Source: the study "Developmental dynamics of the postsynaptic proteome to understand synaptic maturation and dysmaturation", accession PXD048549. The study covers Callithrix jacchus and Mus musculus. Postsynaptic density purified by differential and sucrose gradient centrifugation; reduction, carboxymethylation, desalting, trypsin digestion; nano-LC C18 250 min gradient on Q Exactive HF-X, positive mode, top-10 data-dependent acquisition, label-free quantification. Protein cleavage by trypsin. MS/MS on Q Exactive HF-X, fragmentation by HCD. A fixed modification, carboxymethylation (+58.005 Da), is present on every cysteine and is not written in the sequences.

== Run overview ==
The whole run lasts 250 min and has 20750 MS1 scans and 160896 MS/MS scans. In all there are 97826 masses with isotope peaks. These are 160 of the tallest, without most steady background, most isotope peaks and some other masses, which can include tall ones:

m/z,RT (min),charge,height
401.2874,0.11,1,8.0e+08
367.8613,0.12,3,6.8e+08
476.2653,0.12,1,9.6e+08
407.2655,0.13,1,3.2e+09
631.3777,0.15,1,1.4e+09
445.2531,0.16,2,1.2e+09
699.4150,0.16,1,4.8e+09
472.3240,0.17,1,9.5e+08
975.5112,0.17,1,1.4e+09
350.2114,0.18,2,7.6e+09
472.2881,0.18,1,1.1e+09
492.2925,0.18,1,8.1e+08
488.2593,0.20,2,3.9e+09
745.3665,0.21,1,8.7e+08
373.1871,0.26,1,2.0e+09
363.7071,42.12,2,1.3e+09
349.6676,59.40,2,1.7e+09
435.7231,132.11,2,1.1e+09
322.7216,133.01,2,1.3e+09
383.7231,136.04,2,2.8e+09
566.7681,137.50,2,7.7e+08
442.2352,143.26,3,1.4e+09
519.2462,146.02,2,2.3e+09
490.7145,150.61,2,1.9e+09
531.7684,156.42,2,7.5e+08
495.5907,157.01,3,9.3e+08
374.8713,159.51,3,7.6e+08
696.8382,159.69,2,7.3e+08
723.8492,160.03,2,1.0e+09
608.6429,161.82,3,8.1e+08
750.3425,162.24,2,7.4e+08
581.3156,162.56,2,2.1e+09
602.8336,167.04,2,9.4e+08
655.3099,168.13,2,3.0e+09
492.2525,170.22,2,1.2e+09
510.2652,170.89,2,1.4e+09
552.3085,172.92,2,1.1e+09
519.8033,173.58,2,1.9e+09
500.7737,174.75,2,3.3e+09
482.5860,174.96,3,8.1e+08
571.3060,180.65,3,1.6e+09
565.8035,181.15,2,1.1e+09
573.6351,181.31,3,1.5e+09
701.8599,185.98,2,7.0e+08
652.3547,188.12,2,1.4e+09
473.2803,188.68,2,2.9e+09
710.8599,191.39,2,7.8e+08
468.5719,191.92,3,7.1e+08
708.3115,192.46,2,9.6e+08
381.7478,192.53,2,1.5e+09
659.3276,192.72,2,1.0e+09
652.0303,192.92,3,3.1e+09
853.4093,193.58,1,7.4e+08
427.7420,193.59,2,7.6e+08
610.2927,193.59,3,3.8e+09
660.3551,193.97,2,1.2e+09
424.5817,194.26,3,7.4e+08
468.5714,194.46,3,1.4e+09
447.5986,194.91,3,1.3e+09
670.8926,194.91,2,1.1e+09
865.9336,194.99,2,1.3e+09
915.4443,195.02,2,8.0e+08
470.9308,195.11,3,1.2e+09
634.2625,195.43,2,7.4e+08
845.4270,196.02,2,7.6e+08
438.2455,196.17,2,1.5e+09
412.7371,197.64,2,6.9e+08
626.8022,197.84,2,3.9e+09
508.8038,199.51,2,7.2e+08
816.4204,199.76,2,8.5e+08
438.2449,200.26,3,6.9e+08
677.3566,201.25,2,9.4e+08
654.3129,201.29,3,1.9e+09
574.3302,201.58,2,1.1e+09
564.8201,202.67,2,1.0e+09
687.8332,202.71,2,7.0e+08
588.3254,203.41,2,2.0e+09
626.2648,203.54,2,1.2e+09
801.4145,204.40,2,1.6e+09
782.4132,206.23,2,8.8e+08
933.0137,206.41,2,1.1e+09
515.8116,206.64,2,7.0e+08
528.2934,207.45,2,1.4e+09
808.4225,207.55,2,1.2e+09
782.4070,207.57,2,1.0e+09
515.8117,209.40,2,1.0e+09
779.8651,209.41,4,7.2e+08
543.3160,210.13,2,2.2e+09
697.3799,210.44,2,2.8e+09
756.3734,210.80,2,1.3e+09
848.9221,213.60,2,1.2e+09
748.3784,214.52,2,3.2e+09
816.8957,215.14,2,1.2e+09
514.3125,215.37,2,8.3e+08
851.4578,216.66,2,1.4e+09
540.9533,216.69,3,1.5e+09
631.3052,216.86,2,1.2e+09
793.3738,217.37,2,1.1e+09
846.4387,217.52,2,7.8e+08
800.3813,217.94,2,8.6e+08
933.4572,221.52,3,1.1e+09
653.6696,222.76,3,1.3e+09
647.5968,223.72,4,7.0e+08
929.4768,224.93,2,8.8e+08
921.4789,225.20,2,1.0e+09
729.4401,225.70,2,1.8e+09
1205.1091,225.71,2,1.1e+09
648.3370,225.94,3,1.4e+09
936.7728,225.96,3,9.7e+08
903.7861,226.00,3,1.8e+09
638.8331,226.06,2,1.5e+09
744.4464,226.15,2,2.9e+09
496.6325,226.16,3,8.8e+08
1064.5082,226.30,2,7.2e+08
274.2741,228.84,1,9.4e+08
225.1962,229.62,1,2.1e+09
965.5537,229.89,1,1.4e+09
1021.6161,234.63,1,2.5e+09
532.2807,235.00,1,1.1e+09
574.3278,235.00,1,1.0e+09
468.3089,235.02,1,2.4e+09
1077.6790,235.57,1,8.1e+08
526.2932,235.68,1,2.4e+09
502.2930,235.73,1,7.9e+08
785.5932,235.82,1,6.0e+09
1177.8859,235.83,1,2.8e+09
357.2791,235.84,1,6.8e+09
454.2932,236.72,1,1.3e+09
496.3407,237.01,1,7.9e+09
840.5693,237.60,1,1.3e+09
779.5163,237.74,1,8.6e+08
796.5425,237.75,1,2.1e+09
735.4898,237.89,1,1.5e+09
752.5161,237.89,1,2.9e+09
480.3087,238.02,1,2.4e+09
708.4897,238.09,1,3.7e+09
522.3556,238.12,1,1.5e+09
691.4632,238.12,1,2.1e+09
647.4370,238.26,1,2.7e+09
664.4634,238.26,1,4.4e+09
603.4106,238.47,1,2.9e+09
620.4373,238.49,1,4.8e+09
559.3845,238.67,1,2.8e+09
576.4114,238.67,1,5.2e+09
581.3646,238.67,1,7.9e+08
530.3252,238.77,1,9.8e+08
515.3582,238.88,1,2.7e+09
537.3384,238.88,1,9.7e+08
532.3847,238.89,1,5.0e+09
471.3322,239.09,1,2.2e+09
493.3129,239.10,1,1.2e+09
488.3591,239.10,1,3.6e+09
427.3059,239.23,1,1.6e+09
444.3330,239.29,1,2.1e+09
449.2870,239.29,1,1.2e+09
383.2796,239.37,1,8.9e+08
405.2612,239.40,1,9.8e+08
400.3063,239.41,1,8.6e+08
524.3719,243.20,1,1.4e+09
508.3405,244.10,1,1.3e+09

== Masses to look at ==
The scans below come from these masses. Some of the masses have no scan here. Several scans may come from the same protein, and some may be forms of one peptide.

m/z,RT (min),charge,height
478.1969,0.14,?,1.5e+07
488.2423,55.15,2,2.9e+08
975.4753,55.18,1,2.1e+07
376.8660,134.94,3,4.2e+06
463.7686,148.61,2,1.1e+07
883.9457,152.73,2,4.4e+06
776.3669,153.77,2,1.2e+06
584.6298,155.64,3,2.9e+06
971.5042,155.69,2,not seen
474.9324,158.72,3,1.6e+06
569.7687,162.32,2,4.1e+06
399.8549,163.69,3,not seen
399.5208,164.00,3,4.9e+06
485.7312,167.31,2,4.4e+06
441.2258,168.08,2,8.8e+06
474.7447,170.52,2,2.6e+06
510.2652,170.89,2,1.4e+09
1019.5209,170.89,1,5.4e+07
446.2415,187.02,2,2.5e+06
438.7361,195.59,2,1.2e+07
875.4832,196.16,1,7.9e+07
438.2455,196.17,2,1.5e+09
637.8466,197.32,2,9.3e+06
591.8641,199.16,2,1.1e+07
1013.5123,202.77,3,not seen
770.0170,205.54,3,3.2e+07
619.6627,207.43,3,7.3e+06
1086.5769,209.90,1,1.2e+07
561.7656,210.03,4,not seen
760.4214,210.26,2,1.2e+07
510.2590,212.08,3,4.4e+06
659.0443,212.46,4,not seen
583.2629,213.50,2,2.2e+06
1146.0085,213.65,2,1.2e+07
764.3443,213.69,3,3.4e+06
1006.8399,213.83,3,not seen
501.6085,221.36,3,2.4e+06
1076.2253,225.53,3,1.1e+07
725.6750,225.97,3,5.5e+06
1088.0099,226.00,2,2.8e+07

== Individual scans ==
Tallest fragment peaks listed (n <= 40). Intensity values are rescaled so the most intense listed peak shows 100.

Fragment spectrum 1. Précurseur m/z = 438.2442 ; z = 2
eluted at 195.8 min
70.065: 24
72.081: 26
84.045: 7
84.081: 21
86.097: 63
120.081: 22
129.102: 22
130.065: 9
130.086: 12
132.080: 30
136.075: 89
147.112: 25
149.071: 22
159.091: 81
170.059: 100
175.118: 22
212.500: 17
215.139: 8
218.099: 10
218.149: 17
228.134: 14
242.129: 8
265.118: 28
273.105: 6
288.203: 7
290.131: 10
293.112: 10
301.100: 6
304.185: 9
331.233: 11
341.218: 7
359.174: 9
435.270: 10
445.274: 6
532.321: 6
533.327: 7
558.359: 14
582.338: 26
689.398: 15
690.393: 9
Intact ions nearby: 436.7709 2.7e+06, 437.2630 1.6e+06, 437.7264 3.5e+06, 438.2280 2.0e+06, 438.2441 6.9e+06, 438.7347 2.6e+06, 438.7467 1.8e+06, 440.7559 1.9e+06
Possible identities:
1. WMLNLAK, confident, 99%
Source protein: 2',3'-cyclic-nucleotide 3'-phosphodiesterase (CNP, A0A8I3X301)
Ion assignments:
84.08 → K-NH3 immonium
86.10 → L/I immonium
129.10 → y1-H2O
130.09 → y1-NH3
147.11 → y1
159.09 → W immonium
218.15 → y2
290.13 → a2
331.23 → y3
341.22 → int. LNL
359.17 → int. MLN
445.27 → y4
558.36 → y5
689.40 → y6

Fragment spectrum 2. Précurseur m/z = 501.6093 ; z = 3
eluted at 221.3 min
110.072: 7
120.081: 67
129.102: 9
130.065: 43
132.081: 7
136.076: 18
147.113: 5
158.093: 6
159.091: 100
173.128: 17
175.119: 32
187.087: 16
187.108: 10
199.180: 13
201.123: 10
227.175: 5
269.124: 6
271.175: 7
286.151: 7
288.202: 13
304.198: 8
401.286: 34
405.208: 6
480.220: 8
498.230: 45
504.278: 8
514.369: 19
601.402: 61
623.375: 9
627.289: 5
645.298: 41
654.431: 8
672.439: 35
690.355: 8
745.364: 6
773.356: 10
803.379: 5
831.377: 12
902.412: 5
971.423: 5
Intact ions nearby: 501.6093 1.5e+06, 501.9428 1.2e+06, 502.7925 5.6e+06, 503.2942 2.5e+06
Possible identities:
1. ERPDFWASLLLR, confident, 99%
Source protein: Leucine-rich repeat-containing protein 75A (Lrrc75a, Q7TSF4, Mus musculus)
Ion assignments:
120.08 → F immonium
158.09 → y1-NH3
159.09 → W immonium
173.13 → int. SL-CO
175.12 → y1
199.18 → int. LL-CO
201.12 → int. SL
227.18 → int. LL
269.12 → b2-NH3
271.18 → y2-NH3
286.15 → b2
288.20 → y2
401.29 → y3
480.22 → b4-H2O
498.23 → b4
514.37 → y4
601.40 → y5
627.29 → b5-H2O
645.30 → b5
654.43 → y6-H2O
672.44 → y6
803.38 → a6
831.38 → b6
902.41 → b7

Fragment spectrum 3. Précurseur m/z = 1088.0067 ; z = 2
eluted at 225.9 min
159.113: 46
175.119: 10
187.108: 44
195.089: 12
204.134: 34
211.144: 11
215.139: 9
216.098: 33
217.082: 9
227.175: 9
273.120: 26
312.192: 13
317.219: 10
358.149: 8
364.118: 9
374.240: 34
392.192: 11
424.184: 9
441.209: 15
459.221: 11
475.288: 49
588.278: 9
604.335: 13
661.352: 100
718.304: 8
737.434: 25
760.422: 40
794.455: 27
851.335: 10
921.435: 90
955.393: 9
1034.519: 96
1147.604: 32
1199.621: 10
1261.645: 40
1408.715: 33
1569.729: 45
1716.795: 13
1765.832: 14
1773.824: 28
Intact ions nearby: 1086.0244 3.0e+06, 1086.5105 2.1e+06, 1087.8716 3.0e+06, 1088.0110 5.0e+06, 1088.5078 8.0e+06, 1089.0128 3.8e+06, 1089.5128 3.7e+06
Possible identities:
1. SVSQGFCFNILCVGETGLGK, confident, 99%
Source protein: Septin (SEPT6, U3CXW7)
Ion assignments:
159.11 → a2
187.11 → b2
204.13 → y2
216.10 → int. SQ
227.18 → int. IL
273.12 → int. SQG
317.22 → y3
374.24 → y4
441.21 → b5-H2O
459.22 → b5
475.29 → y5
588.28 → b6-H2O
604.34 → y6
661.35 → y7
760.42 → y8
921.44 → y9
1034.52 → y10
1147.60 → y11
1261.65 → y12
1408.72 → y13
1569.73 → y14
1716.80 → y15
1773.82 → y16

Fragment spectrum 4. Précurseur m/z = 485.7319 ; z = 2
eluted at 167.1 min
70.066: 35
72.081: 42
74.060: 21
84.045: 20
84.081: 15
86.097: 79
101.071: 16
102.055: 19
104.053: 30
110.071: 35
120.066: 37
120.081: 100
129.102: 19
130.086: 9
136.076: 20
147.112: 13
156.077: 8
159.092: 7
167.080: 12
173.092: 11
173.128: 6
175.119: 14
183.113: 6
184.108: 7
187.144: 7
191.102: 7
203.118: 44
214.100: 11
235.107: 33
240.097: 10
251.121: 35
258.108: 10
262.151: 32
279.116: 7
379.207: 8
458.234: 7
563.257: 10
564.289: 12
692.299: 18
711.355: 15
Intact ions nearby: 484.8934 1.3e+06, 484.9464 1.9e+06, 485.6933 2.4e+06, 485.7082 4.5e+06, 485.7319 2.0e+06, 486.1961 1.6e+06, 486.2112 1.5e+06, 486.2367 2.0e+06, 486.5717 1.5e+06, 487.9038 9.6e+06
Possible identities:
1. QMFGQFGR, confident, 99%
Source protein: RNA binding protein fox-1 homolog 3 (RBFOX3, F7I7L6)
Ion assignments:
84.05 → Q-NH3 immonium
101.07 → a1
104.05 → M immonium
120.08 → F immonium
175.12 → y1
379.21 → y3
564.29 → y5
711.36 → y6

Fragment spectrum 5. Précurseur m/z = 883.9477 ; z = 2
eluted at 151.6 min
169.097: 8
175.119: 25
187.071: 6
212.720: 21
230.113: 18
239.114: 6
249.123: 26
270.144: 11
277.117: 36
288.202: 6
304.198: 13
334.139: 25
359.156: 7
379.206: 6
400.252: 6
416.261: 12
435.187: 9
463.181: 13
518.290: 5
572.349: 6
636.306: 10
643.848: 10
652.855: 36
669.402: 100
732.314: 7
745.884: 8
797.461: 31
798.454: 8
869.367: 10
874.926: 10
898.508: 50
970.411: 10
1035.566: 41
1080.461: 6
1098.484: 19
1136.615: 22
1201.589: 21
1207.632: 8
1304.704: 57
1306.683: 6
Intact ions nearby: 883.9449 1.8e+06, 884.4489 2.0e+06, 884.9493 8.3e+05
Possible identities:
1. FEGEPATHTQPGVQLR, confident, 99%
Source protein: Septin (SEPT6, U3CXW7)
Ion assignments:
169.10 → int. PA
175.12 → y1
187.07 → int. EG
230.11 → int. TQ
239.11 → int. TH
249.12 → a2
270.14 → int. PAT
277.12 → b2
288.20 → y2
334.14 → b3
416.26 → y3
435.19 → b8++
463.18 → b4
518.29 → y9++
572.35 → y5
636.31 → int. PATHTQ
643.85 → y12-H2O++
652.86 → y12++
669.40 → y6
732.31 → b7
745.88 → y14++
797.46 → y7
898.51 → y8
1035.57 → y9
1080.46 → b10-H2O
1098.48 → b10
1136.62 → y10
1304.70 → y12

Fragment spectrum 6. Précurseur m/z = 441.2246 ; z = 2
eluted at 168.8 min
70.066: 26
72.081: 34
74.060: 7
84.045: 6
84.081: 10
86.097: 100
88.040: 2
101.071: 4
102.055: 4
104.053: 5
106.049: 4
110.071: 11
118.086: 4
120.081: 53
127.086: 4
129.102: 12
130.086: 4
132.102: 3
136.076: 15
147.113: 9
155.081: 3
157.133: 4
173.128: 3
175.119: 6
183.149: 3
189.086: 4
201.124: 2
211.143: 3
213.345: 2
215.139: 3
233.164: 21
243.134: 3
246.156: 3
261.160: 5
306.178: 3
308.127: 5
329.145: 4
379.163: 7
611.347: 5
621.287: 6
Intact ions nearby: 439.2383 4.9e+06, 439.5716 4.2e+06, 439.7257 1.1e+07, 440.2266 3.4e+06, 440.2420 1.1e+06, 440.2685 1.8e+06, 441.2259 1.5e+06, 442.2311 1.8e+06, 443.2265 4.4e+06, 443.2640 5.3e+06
Possible identities:
1. FLLEACK, probable, 90%
Source protein: glutaminase (GLS, F6YA69) (or a close relative)
Ion assignments:
84.05 → E-H2O immonium
84.08 → K-NH3 immonium
86.10 → L/I immonium
102.06 → E immonium
120.08 → F immonium
129.10 → y1-H2O
130.09 → y1-NH3
147.11 → y1
215.14 → int. LE-CO
233.16 → a2
243.13 → int. LE
261.16 → b2
308.13 → y2
379.16 → y3
621.29 → y5

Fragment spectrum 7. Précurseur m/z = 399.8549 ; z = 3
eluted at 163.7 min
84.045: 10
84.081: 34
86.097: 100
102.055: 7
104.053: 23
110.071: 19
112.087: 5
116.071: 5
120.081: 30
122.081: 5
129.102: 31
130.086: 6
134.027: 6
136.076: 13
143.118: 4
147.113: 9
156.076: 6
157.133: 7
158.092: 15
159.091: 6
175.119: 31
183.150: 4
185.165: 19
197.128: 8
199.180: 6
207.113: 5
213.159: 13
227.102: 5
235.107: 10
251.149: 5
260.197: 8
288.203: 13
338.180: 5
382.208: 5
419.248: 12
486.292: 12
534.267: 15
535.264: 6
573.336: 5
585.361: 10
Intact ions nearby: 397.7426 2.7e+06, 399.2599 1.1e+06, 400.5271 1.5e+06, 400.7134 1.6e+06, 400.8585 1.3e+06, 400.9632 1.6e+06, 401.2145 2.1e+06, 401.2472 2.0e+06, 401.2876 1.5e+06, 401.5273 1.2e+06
Possible identities:
1. LKECMDMLR at M+1, confident, 98%
Source protein: glutaminase (GLS, F6YA69)
Ion assignments:
84.05 → E-H2O immonium
84.08 → K-NH3 immonium
86.10 → L/I immonium
102.06 → E immonium
104.05 → M immonium
112.09 → R-NH3 immonium
158.09 → y1-NH3
175.12 → y1
288.20 → y2
419.25 → y3
534.27 → y4

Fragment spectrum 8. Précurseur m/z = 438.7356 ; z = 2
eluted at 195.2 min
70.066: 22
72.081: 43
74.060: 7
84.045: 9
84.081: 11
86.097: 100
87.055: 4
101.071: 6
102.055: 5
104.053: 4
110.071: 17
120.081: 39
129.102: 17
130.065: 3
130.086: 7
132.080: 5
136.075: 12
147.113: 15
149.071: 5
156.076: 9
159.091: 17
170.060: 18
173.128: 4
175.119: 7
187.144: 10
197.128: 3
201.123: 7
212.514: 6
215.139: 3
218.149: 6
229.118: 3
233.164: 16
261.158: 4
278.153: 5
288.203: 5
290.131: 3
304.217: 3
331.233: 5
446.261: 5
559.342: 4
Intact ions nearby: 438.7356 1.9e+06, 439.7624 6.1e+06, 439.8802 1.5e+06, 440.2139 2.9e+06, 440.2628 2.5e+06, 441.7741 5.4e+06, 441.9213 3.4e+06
Compared with scan 1, the neutral mass is about 0.98 Da heavier. Recurring here: scan 1's y1, y2 and y3. Moved by the same mass: that scan's y4 to 446.26, y5 to 559.34.
Possible identities:
1. WMLN(deam)LAK, probable, 95%
Source protein: 2',3'-cyclic-nucleotide 3'-phosphodiesterase (CNP, A0A8I3X301)
Ion assignments:
84.08 → K-NH3 immonium
86.10 → L/I immonium
104.05 → M immonium
129.10 → y1-H2O
130.09 → y1-NH3
147.11 → y1
159.09 → W immonium
201.12 → y2-NH3
218.15 → y2
290.13 → a2
331.23 → y3
446.26 → y4
559.34 → y5

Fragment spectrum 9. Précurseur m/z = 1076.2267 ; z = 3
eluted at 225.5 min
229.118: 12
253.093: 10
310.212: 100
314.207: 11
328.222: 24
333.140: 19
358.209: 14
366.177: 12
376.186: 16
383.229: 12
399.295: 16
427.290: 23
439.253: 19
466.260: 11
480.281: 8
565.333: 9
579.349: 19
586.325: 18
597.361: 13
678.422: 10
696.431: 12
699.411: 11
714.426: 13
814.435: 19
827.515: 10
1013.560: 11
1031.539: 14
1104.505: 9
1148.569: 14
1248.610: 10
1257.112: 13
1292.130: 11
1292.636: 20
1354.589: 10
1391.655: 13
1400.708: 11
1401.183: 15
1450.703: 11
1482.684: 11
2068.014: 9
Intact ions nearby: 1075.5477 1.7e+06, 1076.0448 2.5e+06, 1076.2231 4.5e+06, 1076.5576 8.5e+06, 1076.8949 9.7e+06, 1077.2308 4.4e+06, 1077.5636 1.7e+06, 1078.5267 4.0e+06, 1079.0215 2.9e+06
Possible identities:
1. LTIVSTVGFGDQINKEDSYKPIVEFIDAQ, possible, 60%
Source protein: Septin (SEPT6, U3CXW7), if the peptide is right
Ion assignments:
229.12 → int. VE
310.21 → b3-H2O
314.21 → int. TIV
328.22 → b3
333.14 → y3
376.19 → int. VEF
399.30 → a4
427.29 → b4
439.25 → int. PIVE
586.33 → int. PIVEF
597.36 → b6-H2O
696.43 → b7-H2O
1031.54 → y9
1257.11 → y22++
2068.01 → b19

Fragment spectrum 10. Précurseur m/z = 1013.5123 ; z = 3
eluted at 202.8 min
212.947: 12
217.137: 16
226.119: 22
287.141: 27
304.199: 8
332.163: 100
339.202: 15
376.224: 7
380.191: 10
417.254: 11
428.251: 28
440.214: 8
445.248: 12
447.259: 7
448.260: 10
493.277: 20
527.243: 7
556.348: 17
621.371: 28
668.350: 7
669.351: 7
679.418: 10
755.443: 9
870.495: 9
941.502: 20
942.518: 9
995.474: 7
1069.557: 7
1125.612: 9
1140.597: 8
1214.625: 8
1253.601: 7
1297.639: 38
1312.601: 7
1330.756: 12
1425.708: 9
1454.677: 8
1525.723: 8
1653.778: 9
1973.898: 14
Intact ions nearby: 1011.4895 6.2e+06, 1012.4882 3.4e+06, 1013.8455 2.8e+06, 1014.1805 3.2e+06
Possible identities:
1. TVMIPGPQLKPGEEYEEAQGEAQKPQLA, probable, 90%
Source protein: Large ribosomal subunit protein mL45 (MRPL45, U3BG91)
Ion assignments:
226.12 → int. PQ
332.16 → b3
339.20 → int. PQL
380.19 → int. PGPQ
417.25 → a4
428.25 → y4
445.25 → b4
493.28 → int. PGPQL
556.35 → y5
621.37 → int. PGPQLK
755.44 → y7
941.50 → y9
1069.56 → y10
1140.60 → y11
1297.64 → y24++
1973.90 → y18

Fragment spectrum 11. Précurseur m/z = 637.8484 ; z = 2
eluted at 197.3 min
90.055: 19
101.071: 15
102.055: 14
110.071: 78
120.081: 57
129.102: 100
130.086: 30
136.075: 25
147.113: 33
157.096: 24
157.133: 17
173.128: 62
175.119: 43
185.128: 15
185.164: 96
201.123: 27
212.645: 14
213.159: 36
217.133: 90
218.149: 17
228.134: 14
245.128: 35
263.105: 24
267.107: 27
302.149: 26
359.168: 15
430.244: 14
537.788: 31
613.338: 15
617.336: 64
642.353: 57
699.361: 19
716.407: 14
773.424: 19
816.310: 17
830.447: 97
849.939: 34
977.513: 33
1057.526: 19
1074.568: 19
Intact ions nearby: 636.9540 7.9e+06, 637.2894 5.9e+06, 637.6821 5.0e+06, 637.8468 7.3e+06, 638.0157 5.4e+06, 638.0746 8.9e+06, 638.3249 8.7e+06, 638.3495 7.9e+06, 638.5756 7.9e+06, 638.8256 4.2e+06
Possible identities:
1. SLPFGGVGASGIGR, confident, 99%
Source protein: Aldehyde dehydrogenase (ALDH3B1, U3F035)
Ion assignments:
120.08 → F immonium
173.13 → a2
175.12 → y1
201.12 → b2
228.13 → int. VGA
302.15 → int. PFG
359.17 → int. PFGG
537.79 → y12++
617.34 → y7
716.41 → y8
773.42 → y9
830.45 → y10
977.51 → y11
1074.57 → y12

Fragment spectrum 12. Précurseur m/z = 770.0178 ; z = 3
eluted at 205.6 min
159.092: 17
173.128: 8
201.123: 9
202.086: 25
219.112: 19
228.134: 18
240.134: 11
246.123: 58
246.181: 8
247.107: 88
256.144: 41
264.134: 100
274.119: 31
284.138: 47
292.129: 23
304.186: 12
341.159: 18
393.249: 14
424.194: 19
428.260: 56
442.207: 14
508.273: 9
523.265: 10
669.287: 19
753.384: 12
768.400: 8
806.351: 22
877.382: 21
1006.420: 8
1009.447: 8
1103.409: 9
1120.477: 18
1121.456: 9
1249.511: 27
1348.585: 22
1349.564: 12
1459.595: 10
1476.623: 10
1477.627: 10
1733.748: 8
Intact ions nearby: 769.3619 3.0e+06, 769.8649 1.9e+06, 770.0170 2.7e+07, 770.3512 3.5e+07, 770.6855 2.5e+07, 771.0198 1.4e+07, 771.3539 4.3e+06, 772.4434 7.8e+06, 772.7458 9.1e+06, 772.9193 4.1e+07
Possible identities:
1. QYPWGTVQVENEAHCDFVK, confident, 99%
Source protein: Septin (SEPT6, U3CXW7)
Ion assignments:
159.09 → W immonium
173.13 → int. TV-CO
201.12 → int. TV
228.13 → int. VQ
246.18 → y2
256.14 → int. PW-CO
264.13 → a2
274.12 → b2-H2O
284.14 → int. PW
292.13 → b2
341.16 → int. PWG
393.25 → y3
442.21 → int. PWGT
508.27 → y4
669.29 → y5
806.35 → y6
877.38 → y7
1006.42 → y8
1120.48 → y9
1249.51 → y10
1348.59 → y11
1459.60 → y12-NH3
1476.62 → y12
1477.63 → y12 M+1
1733.75 → y15

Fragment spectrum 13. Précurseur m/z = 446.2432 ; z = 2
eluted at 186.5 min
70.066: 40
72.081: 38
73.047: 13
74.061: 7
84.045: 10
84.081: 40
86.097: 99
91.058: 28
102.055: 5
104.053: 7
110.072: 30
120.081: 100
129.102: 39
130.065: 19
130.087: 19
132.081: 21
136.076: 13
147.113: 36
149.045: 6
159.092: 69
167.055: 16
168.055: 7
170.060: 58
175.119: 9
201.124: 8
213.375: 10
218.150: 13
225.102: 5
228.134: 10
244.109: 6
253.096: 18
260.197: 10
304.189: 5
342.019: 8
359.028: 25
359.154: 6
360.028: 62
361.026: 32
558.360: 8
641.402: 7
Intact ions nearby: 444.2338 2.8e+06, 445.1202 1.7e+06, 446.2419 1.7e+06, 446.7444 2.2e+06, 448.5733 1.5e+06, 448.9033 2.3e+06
Relative to scan 1, the neutral mass is about 16.00 Da heavier. Shared peaks include that scan's y1, y2 and y5.
Possible identities:
1. WM(ox)LNLAK, confident, 98%
Source protein: 2',3'-cyclic-nucleotide 3'-phosphodiesterase (CNP, A0A8I3X301)
Ion assignments:
84.08 → K-NH3 immonium
86.10 → L/I immonium
104.05 → M immonium
129.10 → y1-H2O
130.09 → y1-NH3
147.11 → y1
159.09 → W immonium
201.12 → y2-NH3
218.15 → y2
558.36 → y5
641.40 → y6-CH4SO

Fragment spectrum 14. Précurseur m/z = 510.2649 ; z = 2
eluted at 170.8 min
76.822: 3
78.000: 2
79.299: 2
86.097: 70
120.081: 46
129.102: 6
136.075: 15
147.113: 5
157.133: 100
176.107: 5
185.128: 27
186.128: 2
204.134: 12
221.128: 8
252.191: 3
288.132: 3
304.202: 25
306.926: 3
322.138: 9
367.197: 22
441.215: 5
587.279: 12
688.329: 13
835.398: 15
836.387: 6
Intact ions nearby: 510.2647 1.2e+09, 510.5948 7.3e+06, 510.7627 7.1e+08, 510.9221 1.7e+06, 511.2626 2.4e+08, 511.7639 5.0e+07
Possible identities:
1. AIFTGYYGK, confident, 99%
Source protein: 2',3'-cyclic-nucleotide 3'-phosphodiesterase (CNP, A0A8I3X301)
Ion assignments:
86.10 → L/I immonium
120.08 → F immonium
129.10 → y1-H2O
136.08 → Y immonium
147.11 → y1
157.13 → a2
185.13 → b2
204.13 → y2
304.20 → a3
322.14 → int. TGY
367.20 → y3
587.28 → y5
688.33 → y6
835.40 → y7

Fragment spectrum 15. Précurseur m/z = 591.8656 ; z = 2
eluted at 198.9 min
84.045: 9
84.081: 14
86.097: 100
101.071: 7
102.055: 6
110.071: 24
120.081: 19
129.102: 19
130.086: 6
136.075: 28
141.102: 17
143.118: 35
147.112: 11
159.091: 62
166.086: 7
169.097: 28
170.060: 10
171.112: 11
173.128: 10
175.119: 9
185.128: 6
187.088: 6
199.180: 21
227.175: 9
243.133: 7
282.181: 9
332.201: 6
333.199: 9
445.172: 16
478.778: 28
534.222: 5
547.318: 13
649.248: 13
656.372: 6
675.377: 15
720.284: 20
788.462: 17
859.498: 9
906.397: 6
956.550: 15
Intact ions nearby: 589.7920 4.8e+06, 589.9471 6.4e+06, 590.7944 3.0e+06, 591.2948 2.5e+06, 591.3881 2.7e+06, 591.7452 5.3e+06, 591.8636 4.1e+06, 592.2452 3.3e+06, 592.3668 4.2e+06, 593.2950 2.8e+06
Possible identities:
1. LLPALQSAITR, confident, 99%
Source protein: Aldehyde dehydrogenase (ALDH3B1, U3F035)
Ion assignments:
84.05 → Q-NH3 immonium
86.10 → L/I immonium
101.07 → Q immonium
175.12 → y1
199.18 → a2
227.18 → b2
282.18 → int. LPA
478.78 → y9++
547.32 → y5
675.38 → y6
788.46 → y7
859.50 → y8
956.55 → y9

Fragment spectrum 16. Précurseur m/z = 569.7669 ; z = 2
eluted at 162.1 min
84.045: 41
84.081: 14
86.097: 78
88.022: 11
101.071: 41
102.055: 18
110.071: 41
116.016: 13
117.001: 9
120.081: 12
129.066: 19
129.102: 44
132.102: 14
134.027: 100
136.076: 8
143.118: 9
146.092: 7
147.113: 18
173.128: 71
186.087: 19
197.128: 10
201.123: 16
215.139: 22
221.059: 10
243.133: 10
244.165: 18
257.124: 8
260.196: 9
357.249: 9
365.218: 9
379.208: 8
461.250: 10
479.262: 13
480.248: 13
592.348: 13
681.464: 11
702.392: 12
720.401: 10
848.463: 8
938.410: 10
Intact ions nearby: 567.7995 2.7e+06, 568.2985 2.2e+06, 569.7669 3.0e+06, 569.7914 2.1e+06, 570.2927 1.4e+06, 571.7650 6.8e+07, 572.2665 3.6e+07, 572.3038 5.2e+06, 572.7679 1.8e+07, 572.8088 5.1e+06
Possible identities:
1. SLDDEVN(deam)AFK, possible, 55%
Source protein: Septin (SEPT6, U3CXW7), if the peptide is right
Ion assignments:
84.05 → E-H2O immonium
84.08 → K-NH3 immonium
86.10 → L/I immonium
102.06 → E immonium
120.08 → F immonium
129.10 → y1-H2O
147.11 → y1
173.13 → a2
201.12 → b2
365.22 → y3
480.25 → y4
938.41 → y8

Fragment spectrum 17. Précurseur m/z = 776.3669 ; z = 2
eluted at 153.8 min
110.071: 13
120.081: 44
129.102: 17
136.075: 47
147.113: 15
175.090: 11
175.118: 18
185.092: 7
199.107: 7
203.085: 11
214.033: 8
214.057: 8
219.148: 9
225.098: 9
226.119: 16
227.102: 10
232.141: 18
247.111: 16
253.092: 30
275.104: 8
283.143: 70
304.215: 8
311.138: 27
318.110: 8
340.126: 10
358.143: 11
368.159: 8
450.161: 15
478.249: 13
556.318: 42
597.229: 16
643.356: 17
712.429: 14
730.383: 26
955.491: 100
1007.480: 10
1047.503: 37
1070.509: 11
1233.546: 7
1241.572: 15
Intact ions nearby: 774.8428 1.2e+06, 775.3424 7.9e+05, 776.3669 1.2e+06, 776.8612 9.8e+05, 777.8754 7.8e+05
Possible identities:
1. FYGNDPQSSPNLGR, confident, 99%
Source protein: Aldehyde dehydrogenase (ALDH3B1, U3F035)
Ion assignments:
120.08 → F immonium
136.08 → Y immonium
175.12 → y1
185.09 → int. SP
226.12 → int. PQ
232.14 → y2
283.14 → a2
311.14 → b2
368.16 → b3
450.16 → int. YGND
478.25 → y9++
556.32 → y5
597.23 → b5
643.36 → y6
730.38 → y7
955.49 → y9
1241.57 → y12

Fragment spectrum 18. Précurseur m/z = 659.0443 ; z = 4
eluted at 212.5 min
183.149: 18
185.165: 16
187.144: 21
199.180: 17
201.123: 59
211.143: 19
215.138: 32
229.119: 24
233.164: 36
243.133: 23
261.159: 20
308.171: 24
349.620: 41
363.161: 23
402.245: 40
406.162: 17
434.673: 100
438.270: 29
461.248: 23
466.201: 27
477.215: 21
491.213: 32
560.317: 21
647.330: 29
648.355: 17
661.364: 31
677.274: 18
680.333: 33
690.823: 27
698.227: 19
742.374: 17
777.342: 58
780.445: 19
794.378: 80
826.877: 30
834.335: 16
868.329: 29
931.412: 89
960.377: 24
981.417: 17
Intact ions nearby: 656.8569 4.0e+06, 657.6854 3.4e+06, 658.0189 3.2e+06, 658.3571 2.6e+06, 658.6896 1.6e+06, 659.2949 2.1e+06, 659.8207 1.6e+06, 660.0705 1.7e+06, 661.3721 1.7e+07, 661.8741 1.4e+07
Possible identities:
1. GIHFCHDLVSLCNFHNYDNLR, probable, 90%
Source protein: glutaminase (GLS, F6YA69)
Ion assignments:
308.17 → b3
402.25 → y3
434.67 → b7++
491.21 → b8++
680.33 → y5
777.34 → y12++
794.38 → y6
826.88 → y13++
868.33 → b7
981.42 → b8

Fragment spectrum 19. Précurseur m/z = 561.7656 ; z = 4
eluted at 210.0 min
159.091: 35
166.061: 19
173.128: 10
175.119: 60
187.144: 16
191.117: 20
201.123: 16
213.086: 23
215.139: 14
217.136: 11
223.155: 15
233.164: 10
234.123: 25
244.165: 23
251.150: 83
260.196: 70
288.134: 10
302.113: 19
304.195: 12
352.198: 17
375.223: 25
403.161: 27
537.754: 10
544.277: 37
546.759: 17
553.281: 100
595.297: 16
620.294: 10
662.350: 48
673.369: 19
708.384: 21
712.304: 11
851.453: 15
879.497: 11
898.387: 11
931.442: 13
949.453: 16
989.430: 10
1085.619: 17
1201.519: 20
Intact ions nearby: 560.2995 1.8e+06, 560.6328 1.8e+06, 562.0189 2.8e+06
Possible identities:
1. LHTLVTEHCFPDMTWDIK, probable, 90%
Source protein: Large ribosomal subunit protein mL45 (MRPL45, U3BG91)
Ion assignments:
159.09 → W immonium
223.16 → a2
251.15 → b2
260.20 → y2
352.20 → b3
375.22 → y3
403.16 → int. TWD
537.75 → b9-H2O++
544.28 → y4-NH3
546.76 → b9++
620.29 → b10++
662.35 → y5

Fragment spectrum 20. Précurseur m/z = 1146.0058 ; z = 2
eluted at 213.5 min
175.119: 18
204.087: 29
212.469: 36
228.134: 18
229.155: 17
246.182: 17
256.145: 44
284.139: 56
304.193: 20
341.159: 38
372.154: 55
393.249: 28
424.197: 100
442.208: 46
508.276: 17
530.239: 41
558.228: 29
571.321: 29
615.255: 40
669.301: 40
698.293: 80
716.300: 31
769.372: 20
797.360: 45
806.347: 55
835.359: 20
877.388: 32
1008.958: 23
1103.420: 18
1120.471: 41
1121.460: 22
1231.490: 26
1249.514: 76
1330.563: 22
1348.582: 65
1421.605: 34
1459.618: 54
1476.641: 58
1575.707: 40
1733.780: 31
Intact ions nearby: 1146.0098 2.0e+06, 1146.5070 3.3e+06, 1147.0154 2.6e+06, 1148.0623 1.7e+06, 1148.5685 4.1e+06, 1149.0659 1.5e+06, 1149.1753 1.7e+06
Against scan 12, the neutral mass is about 17.03 Da lighter. Recurring here: scan 12's y4, y6, y7, y9, y10, y11, y12 and y15.
Possible identities:
1. (pyro)-QYPWGTVQVENEAHCDFVK, confident, 99%
Source protein: Septin (SEPT6, U3CXW7)
Ion assignments:
228.13 → int. VQ
229.16 → y2-NH3
246.18 → y2
256.15 → int. PW-CO
284.14 → int. PW
341.16 → int. PWG
372.15 → b3
393.25 → y3
442.21 → int. PWGT
508.28 → y4
615.26 → b5
698.29 → b6-H2O
716.30 → b6
797.36 → b7-H2O
806.35 → y6
877.39 → y7
1008.96 → y17++
1120.47 → y9
1249.51 → y10
1330.56 → y11-H2O
1348.58 → y11
1459.62 → y12-NH3
1476.64 → y12
1575.71 → y13
1733.78 → y15

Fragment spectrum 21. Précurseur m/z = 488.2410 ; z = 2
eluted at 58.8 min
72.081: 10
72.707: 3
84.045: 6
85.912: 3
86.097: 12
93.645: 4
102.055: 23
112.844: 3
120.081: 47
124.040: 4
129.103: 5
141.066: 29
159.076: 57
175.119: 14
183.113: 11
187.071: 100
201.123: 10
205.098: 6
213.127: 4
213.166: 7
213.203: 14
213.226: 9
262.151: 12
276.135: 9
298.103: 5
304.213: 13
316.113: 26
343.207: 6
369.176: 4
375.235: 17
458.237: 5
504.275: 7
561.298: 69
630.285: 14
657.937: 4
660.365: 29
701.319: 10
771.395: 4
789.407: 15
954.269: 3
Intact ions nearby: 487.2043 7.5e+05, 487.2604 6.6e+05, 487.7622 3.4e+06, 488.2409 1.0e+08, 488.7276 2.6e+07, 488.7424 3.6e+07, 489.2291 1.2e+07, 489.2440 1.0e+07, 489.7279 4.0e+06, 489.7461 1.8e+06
Possible identities:
1. GEEVGELSR, confident, 99%
Source protein: 2',3'-cyclic-nucleotide 3'-phosphodiesterase (CNP, A0A8I3X301)
Ion assignments:
72.08 → V immonium
84.05 → E-H2O immonium
86.10 → L/I immonium
102.06 → E immonium
159.08 → a2
175.12 → y1
183.11 → int. LS-H2O
187.07 → b2
201.12 → int. LS
262.15 → y2
298.10 → b3-H2O
316.11 → b3
375.24 → y3
504.28 → y4
561.30 → y5
660.37 → y6
771.40 → y7-H2O
789.41 → y7

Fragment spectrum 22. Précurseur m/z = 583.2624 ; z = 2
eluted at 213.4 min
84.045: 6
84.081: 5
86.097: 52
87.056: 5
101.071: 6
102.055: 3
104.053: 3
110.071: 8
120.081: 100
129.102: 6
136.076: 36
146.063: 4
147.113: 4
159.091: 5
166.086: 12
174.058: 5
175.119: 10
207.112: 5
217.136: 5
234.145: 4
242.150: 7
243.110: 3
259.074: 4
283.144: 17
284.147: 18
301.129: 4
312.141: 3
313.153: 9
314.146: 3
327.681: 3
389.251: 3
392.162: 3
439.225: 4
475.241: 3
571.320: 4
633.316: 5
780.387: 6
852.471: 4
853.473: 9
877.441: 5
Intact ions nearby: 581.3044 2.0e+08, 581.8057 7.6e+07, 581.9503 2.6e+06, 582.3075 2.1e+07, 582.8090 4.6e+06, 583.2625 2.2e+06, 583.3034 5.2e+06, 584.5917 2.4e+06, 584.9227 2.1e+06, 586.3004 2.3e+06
Possible identities:
1. (ac)-MDPFEDTLR, confident, 99%
Source protein: Aldehyde dehydrogenase (ALDH3B1, U3F035)
Ion assignments:
84.05 → E-H2O immonium
86.10 → L/I immonium
102.06 → E immonium
104.05 → M immonium
120.08 → F immonium
146.06 → a1
174.06 → b1
175.12 → y1
389.25 → y3
439.23 → y7++
633.32 → y5
780.39 → y6
877.44 → y7

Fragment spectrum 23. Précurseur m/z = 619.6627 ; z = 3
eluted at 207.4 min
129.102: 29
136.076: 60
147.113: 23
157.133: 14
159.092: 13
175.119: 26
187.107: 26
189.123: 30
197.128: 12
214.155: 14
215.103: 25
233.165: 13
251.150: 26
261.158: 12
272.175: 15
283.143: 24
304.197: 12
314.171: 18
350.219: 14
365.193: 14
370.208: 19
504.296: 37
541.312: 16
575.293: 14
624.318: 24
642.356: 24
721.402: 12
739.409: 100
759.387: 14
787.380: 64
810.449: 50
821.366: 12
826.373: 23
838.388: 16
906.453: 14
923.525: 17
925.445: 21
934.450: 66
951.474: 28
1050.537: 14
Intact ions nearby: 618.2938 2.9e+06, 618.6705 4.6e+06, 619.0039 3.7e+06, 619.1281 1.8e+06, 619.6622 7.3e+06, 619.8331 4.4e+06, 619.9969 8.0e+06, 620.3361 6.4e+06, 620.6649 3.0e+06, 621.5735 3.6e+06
Possible identities:
1. IHVCLYFIAPTGHSLK, confident, 99%
Source protein: Septin (SEPT6, U3CXW7)
Ion assignments:
129.10 → y1-H2O
136.08 → Y immonium
147.11 → y1
233.17 → int. FI-CO
251.15 → b2
261.16 → int. FI
350.22 → b3
370.21 → y7++
541.31 → y5
624.32 → b5
642.36 → y6
721.40 → y7-H2O
739.41 → y7
759.39 → a6
787.38 → b6
810.45 → y8
906.45 → a7
923.53 → y9
934.45 → b7

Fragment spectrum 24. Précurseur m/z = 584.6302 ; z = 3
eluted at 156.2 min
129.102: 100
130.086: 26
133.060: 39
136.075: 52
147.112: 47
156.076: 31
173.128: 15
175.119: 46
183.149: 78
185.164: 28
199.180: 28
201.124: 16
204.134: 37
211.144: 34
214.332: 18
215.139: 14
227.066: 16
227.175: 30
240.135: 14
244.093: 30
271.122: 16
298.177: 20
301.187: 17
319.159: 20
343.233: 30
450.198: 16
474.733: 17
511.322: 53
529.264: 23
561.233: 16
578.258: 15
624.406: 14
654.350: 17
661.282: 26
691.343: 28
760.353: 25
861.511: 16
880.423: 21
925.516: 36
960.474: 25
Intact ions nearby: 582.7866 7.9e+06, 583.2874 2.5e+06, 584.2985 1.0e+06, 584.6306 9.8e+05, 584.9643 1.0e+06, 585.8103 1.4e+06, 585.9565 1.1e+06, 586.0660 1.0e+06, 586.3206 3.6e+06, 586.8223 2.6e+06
Possible identities:
1. GALVEAQLREEDLMR, carrying a sodium ion in place of a proton (+21.982 Da) at an undetermined site, unlikely, 25%
2. QFQQTAYRIDQQPK at M+1, unlikely, 20%
Source protein: Rab11 family-interacting protein 1 (Rab11fip1, Q9D620, Mus musculus), if the peptide is right
Ion assignments for the leading candidate:
175.12 → y1
474.73 → y7++
691.34 → b7

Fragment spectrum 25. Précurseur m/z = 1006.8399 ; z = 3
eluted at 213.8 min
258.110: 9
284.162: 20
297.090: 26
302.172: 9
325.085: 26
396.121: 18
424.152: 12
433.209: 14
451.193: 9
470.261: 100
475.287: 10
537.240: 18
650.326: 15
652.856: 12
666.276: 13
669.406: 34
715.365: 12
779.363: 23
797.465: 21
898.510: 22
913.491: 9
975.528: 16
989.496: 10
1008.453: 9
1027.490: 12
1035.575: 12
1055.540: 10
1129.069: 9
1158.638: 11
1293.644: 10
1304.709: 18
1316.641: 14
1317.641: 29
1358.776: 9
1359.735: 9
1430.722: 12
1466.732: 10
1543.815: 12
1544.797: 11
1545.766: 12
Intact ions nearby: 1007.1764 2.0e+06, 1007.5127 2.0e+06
Against scan 5, the neutral mass is about 1251.62 Da heavier. The peaks in common include that scan's y6, y7, y8, y9, y12 and y12++.
Possible identities:
1. STLMDTLFNTKFEGEPATHTQPGVQLR, probable, 90%
Source protein: Septin (SEPT6, U3CXW7)
Ion assignments:
284.16 → b3-H2O
302.17 → b3
433.21 → b4
652.86 → y12++
669.41 → y6
797.47 → y7
898.51 → y8
989.50 → y18-H2O++
1035.58 → y9
1055.54 → y19++
1129.07 → y20++
1293.64 → y23++
1304.71 → y12

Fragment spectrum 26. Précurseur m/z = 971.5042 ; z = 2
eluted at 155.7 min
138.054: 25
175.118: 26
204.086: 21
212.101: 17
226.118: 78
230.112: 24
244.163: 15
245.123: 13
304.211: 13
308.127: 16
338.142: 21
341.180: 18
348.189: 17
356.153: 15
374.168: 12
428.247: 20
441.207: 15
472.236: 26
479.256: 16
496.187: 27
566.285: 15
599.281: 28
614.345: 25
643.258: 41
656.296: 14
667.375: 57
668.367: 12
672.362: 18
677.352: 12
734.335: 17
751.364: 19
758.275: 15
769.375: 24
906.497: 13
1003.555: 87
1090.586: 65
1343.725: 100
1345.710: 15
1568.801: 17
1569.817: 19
Possible identities:
1. GSTQPQPGVSPPAAPAAPSPK, probable, 90%
Source protein: glutaminase (GLS, F6YA69)
Ion assignments:
212.10 → int. TQ-H2O
226.12 → int. QP
230.11 → int. TQ
244.16 → y2
341.18 → int. PGVS
356.15 → b4-H2O
374.17 → b4
428.25 → y4
479.26 → int. PQPGV
599.28 → b6
667.38 → y7
672.36 → y15++
906.50 → y10
1003.56 → y11
1090.59 → y12
1343.73 → y15

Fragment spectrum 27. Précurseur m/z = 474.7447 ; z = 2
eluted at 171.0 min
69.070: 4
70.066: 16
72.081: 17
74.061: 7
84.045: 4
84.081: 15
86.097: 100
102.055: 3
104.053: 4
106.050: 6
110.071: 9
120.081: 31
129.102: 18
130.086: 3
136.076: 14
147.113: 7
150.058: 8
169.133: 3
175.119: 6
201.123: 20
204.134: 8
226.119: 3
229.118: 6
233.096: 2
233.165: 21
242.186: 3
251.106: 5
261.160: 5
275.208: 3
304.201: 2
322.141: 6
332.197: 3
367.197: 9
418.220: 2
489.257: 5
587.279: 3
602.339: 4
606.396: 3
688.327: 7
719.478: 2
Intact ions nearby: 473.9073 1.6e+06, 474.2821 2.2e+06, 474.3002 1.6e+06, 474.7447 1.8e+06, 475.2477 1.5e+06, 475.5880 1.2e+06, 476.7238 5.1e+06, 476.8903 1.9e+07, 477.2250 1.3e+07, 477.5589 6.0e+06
Relative to scan 14, the neutral mass is about 71.04 Da lighter. Shared peaks include scan 14's y1, y2, y3, y5 and y6.
Possible identities:
1. IFTGYYGK, likely, 80%
Source protein: 2',3'-cyclic-nucleotide 3'-phosphodiesterase (CNP, A0A8I3X301), if the peptide is right
Ion assignments:
74.06 → T immonium
84.08 → K-NH3 immonium
86.10 → L/I immonium
120.08 → F immonium
129.10 → y1-H2O
130.09 → y1-NH3
136.08 → Y immonium
147.11 → y1
204.13 → y2
233.17 → a2
261.16 → b2
322.14 → int. TGY
367.20 → y3
587.28 → y5
688.33 → y6

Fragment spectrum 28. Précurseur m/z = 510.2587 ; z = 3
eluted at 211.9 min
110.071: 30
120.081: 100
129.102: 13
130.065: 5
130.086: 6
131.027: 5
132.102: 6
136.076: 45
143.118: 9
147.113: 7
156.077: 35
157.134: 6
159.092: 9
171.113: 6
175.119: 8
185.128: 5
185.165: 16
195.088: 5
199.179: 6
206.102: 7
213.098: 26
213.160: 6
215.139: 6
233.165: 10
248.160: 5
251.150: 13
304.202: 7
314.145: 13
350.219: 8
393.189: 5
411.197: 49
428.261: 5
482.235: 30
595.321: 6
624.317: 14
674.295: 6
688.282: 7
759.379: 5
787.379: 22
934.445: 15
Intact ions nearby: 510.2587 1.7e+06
Compared with scan 23, this peptide measures about 328.21 Da lighter. Recurring here: scan 23's b2, b3, b5, b6 and b7. Moved by the same mass, divided by the ion's charge: scan 23's y5 to 213.10 (y2 here), y6 to 314.15 (y3 here), y7 to 411.20 (y4 here), y7++ to 206.10 (y4++ here), y8 to 482.24 (y5 here).
Possible identities:
1. IHVCLYFIAPTGH, confident, 99%
Source protein: Septin (SEPT6, U3CXW7) (or a close relative)
Ion assignments:
110.07 → H immonium
120.08 → F immonium
136.08 → Y immonium
156.08 → y1
157.13 → int. IA-CO
185.13 → int. IA
195.09 → y2-H2O
206.10 → y4++
213.10 → y2
251.15 → b2
314.15 → y3
350.22 → b3
393.19 → y4-H2O
411.20 → y4
482.24 → y5
595.32 → y6
624.32 → b5
759.38 → a6
787.38 → b6
934.45 → b7

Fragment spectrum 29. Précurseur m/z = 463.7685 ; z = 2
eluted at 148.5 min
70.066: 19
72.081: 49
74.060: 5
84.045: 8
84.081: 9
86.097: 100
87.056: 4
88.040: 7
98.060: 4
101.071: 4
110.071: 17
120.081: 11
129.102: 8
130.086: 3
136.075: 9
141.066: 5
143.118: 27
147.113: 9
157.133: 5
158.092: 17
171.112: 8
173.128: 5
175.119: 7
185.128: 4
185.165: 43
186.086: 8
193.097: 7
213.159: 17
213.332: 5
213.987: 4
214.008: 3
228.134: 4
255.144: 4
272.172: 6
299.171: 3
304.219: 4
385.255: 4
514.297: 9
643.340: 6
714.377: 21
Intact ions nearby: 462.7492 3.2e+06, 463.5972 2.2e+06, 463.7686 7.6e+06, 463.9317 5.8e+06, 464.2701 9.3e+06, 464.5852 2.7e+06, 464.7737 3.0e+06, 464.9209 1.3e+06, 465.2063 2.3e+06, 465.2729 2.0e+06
Possible identities:
1. VLAEELPR, confident, 99%
Source protein: Aldehyde dehydrogenase (ALDH3B1, U3F035)
Ion assignments:
70.07 → P immonium
72.08 → V immonium
84.05 → E-H2O immonium
86.10 → L/I immonium
157.13 → int. LA-CO
158.09 → y1-NH3
175.12 → y1
185.13 → int. LA
185.17 → a2
213.16 → b2
255.14 → y2-NH3
272.17 → y2
385.26 → y3
514.30 → y4
643.34 → y5
714.38 → y6

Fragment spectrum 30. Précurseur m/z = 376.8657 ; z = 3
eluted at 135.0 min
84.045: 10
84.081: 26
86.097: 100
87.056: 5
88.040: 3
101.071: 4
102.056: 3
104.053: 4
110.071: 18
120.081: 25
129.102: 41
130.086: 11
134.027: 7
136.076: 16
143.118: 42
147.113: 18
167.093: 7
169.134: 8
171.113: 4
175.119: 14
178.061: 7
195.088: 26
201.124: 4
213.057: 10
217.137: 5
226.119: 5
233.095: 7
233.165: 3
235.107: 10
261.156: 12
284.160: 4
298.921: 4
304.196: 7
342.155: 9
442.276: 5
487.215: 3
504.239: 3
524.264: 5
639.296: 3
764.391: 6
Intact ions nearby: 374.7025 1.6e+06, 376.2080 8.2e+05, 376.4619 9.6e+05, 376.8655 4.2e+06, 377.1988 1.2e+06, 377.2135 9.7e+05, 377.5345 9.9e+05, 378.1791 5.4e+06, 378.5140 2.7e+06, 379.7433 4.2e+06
Possible identities:
1. GLGHFLQDNK, probable, 85%
Source protein: Aldehyde dehydrogenase (ALDH3B1, U3F035)
Ion assignments:
84.05 → Q-NH3 immonium
84.08 → K-NH3 immonium
86.10 → L/I immonium
87.06 → N immonium
88.04 → D immonium
101.07 → Q immonium
110.07 → H immonium
120.08 → F immonium
129.10 → y1-H2O
130.09 → y1-NH3
143.12 → a2
147.11 → y1
167.09 → int. GH-CO
171.11 → b2
195.09 → int. GH
261.16 → y2
342.16 → int. GHF
487.22 → y4-NH3
504.24 → y4
764.39 → y6

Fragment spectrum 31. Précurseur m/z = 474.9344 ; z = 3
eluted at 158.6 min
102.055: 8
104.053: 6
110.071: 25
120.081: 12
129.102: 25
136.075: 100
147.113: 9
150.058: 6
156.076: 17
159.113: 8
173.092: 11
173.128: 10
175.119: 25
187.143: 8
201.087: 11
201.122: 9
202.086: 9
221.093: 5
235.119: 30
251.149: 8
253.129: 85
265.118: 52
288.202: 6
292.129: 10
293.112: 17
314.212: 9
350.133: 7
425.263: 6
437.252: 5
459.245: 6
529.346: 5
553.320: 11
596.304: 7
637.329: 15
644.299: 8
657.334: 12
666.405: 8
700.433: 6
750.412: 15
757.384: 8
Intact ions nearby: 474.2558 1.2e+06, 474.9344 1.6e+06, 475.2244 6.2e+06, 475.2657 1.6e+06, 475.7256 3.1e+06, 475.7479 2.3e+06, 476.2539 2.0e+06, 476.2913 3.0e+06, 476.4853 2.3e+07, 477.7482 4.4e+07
Possible identities:
1. REEAGTLLQHLR, confident, 99%
Source protein: Leucine-rich repeat-containing protein 75A (Lrrc75a, Q7TSF4, Mus musculus)
Ion assignments:
102.06 → E immonium
110.07 → H immonium
175.12 → y1
288.20 → y2
425.26 → y3
553.32 → y4
644.30 → b6
666.41 → y5
757.38 → b7

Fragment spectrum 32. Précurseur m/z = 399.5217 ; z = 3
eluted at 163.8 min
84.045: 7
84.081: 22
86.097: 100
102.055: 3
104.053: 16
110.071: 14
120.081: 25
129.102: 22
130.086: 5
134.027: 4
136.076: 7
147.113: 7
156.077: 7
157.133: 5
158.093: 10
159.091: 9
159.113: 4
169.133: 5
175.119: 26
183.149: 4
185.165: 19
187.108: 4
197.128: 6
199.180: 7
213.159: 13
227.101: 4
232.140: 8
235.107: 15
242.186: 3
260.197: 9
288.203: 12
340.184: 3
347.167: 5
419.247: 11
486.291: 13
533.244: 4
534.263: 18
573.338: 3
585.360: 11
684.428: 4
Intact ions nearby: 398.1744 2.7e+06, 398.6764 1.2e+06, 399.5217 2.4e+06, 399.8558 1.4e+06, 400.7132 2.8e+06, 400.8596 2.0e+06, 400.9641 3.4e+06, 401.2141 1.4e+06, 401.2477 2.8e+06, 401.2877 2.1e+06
Possible identities:
1. LKECMDMLR, confident, 99%
Source protein: glutaminase (GLS, F6YA69)
Ion assignments:
84.05 → E-H2O immonium
84.08 → K-NH3 immonium
86.10 → L/I immonium
102.06 → E immonium
104.05 → M immonium
158.09 → y1-NH3
175.12 → y1
242.19 → b2
288.20 → y2
419.25 → y3

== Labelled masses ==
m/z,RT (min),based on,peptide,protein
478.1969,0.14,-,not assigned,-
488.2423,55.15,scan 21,GEEVGELSR,CNP
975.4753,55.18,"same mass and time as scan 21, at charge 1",GEEVGELSR,CNP
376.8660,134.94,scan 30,GLGHFLQDNK,ALDH3B1
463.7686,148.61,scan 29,VLAEELPR,ALDH3B1
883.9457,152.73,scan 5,FEGEPATHTQPGVQLR,SEPT6
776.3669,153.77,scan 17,FYGNDPQSSPNLGR,ALDH3B1
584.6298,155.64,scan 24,GALVEAQLREEDLMR + a sodium ion in place of a proton (+21.982 Da) (site open) (only a guess),"Rab11fip1, if the peptide is right"
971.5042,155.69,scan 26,GSTQPQPGVSPPAAPAAPSPK,GLS
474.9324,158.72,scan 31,REEAGTLLQHLR,Lrrc75a
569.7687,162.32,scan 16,SLDDEVN(deam)AFK (uncertain),"SEPT6, if the peptide is right"
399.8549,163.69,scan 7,LKECMDMLR at M+1,GLS
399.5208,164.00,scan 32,LKECMDMLR,GLS
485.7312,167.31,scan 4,QMFGQFGR,RBFOX3
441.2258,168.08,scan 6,FLLEACK,GLS (or a close relative)
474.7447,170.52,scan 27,IFTGYYGK (uncertain),"CNP, if the peptide is right"
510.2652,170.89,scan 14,AIFTGYYGK,CNP
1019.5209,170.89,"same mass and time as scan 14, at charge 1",AIFTGYYGK,CNP
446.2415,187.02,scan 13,WM(ox)LNLAK,CNP
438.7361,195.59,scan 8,WMLN(deam)LAK,CNP
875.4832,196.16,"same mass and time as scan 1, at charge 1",WMLNLAK,CNP
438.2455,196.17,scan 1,WMLNLAK,CNP
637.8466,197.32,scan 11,SLPFGGVGASGIGR,ALDH3B1
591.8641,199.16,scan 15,LLPALQSAITR,ALDH3B1
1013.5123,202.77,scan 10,TVMIPGPQLKPGEEYEEAQGEAQKPQLA,MRPL45
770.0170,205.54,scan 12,QYPWGTVQVENEAHCDFVK,SEPT6
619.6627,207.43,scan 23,IHVCLYFIAPTGHSLK,SEPT6
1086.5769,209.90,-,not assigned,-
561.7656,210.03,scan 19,LHTLVTEHCFPDMTWDIK,MRPL45
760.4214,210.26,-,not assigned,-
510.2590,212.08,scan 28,IHVCLYFIAPTGH,SEPT6 (or a close relative)
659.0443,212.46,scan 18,GIHFCHDLVSLCNFHNYDNLR,GLS
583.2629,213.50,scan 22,(ac)-MDPFEDTLR,ALDH3B1
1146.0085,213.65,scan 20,(pyro)-QYPWGTVQVENEAHCDFVK,SEPT6
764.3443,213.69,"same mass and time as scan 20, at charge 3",(pyro)-QYPWGTVQVENEAHCDFVK,SEPT6
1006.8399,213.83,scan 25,STLMDTLFNTKFEGEPATHTQPGVQLR,SEPT6
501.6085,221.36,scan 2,ERPDFWASLLLR,Lrrc75a
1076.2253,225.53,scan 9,LTIVSTVGFGDQINKEDSYKPIVEFIDAQ (uncertain),"SEPT6, if the peptide is right"
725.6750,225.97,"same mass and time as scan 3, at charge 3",SVSQGFCFNILCVGETGLGK,SEPT6
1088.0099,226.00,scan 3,SVSQGFCFNILCVGETGLGK,SEPT6

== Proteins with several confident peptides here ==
- Scans 1, 8, 13, 14 and 21: 3 peptides of 2',3'-cyclic-nucleotide 3'-phosphodiesterase (CNP, A0A8I3X301). These scans cover residues 443-451, 462-468 and 474-482 of its 503 residues. Scan 27 may belong here too.
- Scans 2 and 31: 2 peptides of Leucine-rich repeat-containing protein 75A (Lrrc75a, Q7TSF4, Mus musculus). These scans cover residues 25-36 and 70-81 of its 339 residues.
- Scans 3, 5, 12, 20, 23, 25 and 28: 6 peptides of Septin (SEPT6, U3CXW7). These scans cover residues 36-82, 148-163 and 255-273 of its 434 residues. 1 of the peptides could also come from a close relative. Scans 9 and 16 may belong here too.
- Scans 6, 7, 18, 26 and 32: 4 peptides of glutaminase (GLS, F6YA69). These scans cover residues 86-106, 175-183, 514-534 and 604-610 of its 669 residues. 1 of the peptides could also come from a close relative.
- Scans 10 and 19: 2 peptides of Large ribosomal subunit protein mL45 (MRPL45, U3BG91). These scans cover residues 160-177 and 279-306 of its 306 residues.
- Scans 11, 15, 17, 22, 29 and 30: 6 peptides of Aldehyde dehydrogenase (ALDH3B1, U3F035). These scans cover residues 1-9, 32-41, 149-156, 260-284 and 399-412 of its 468 residues.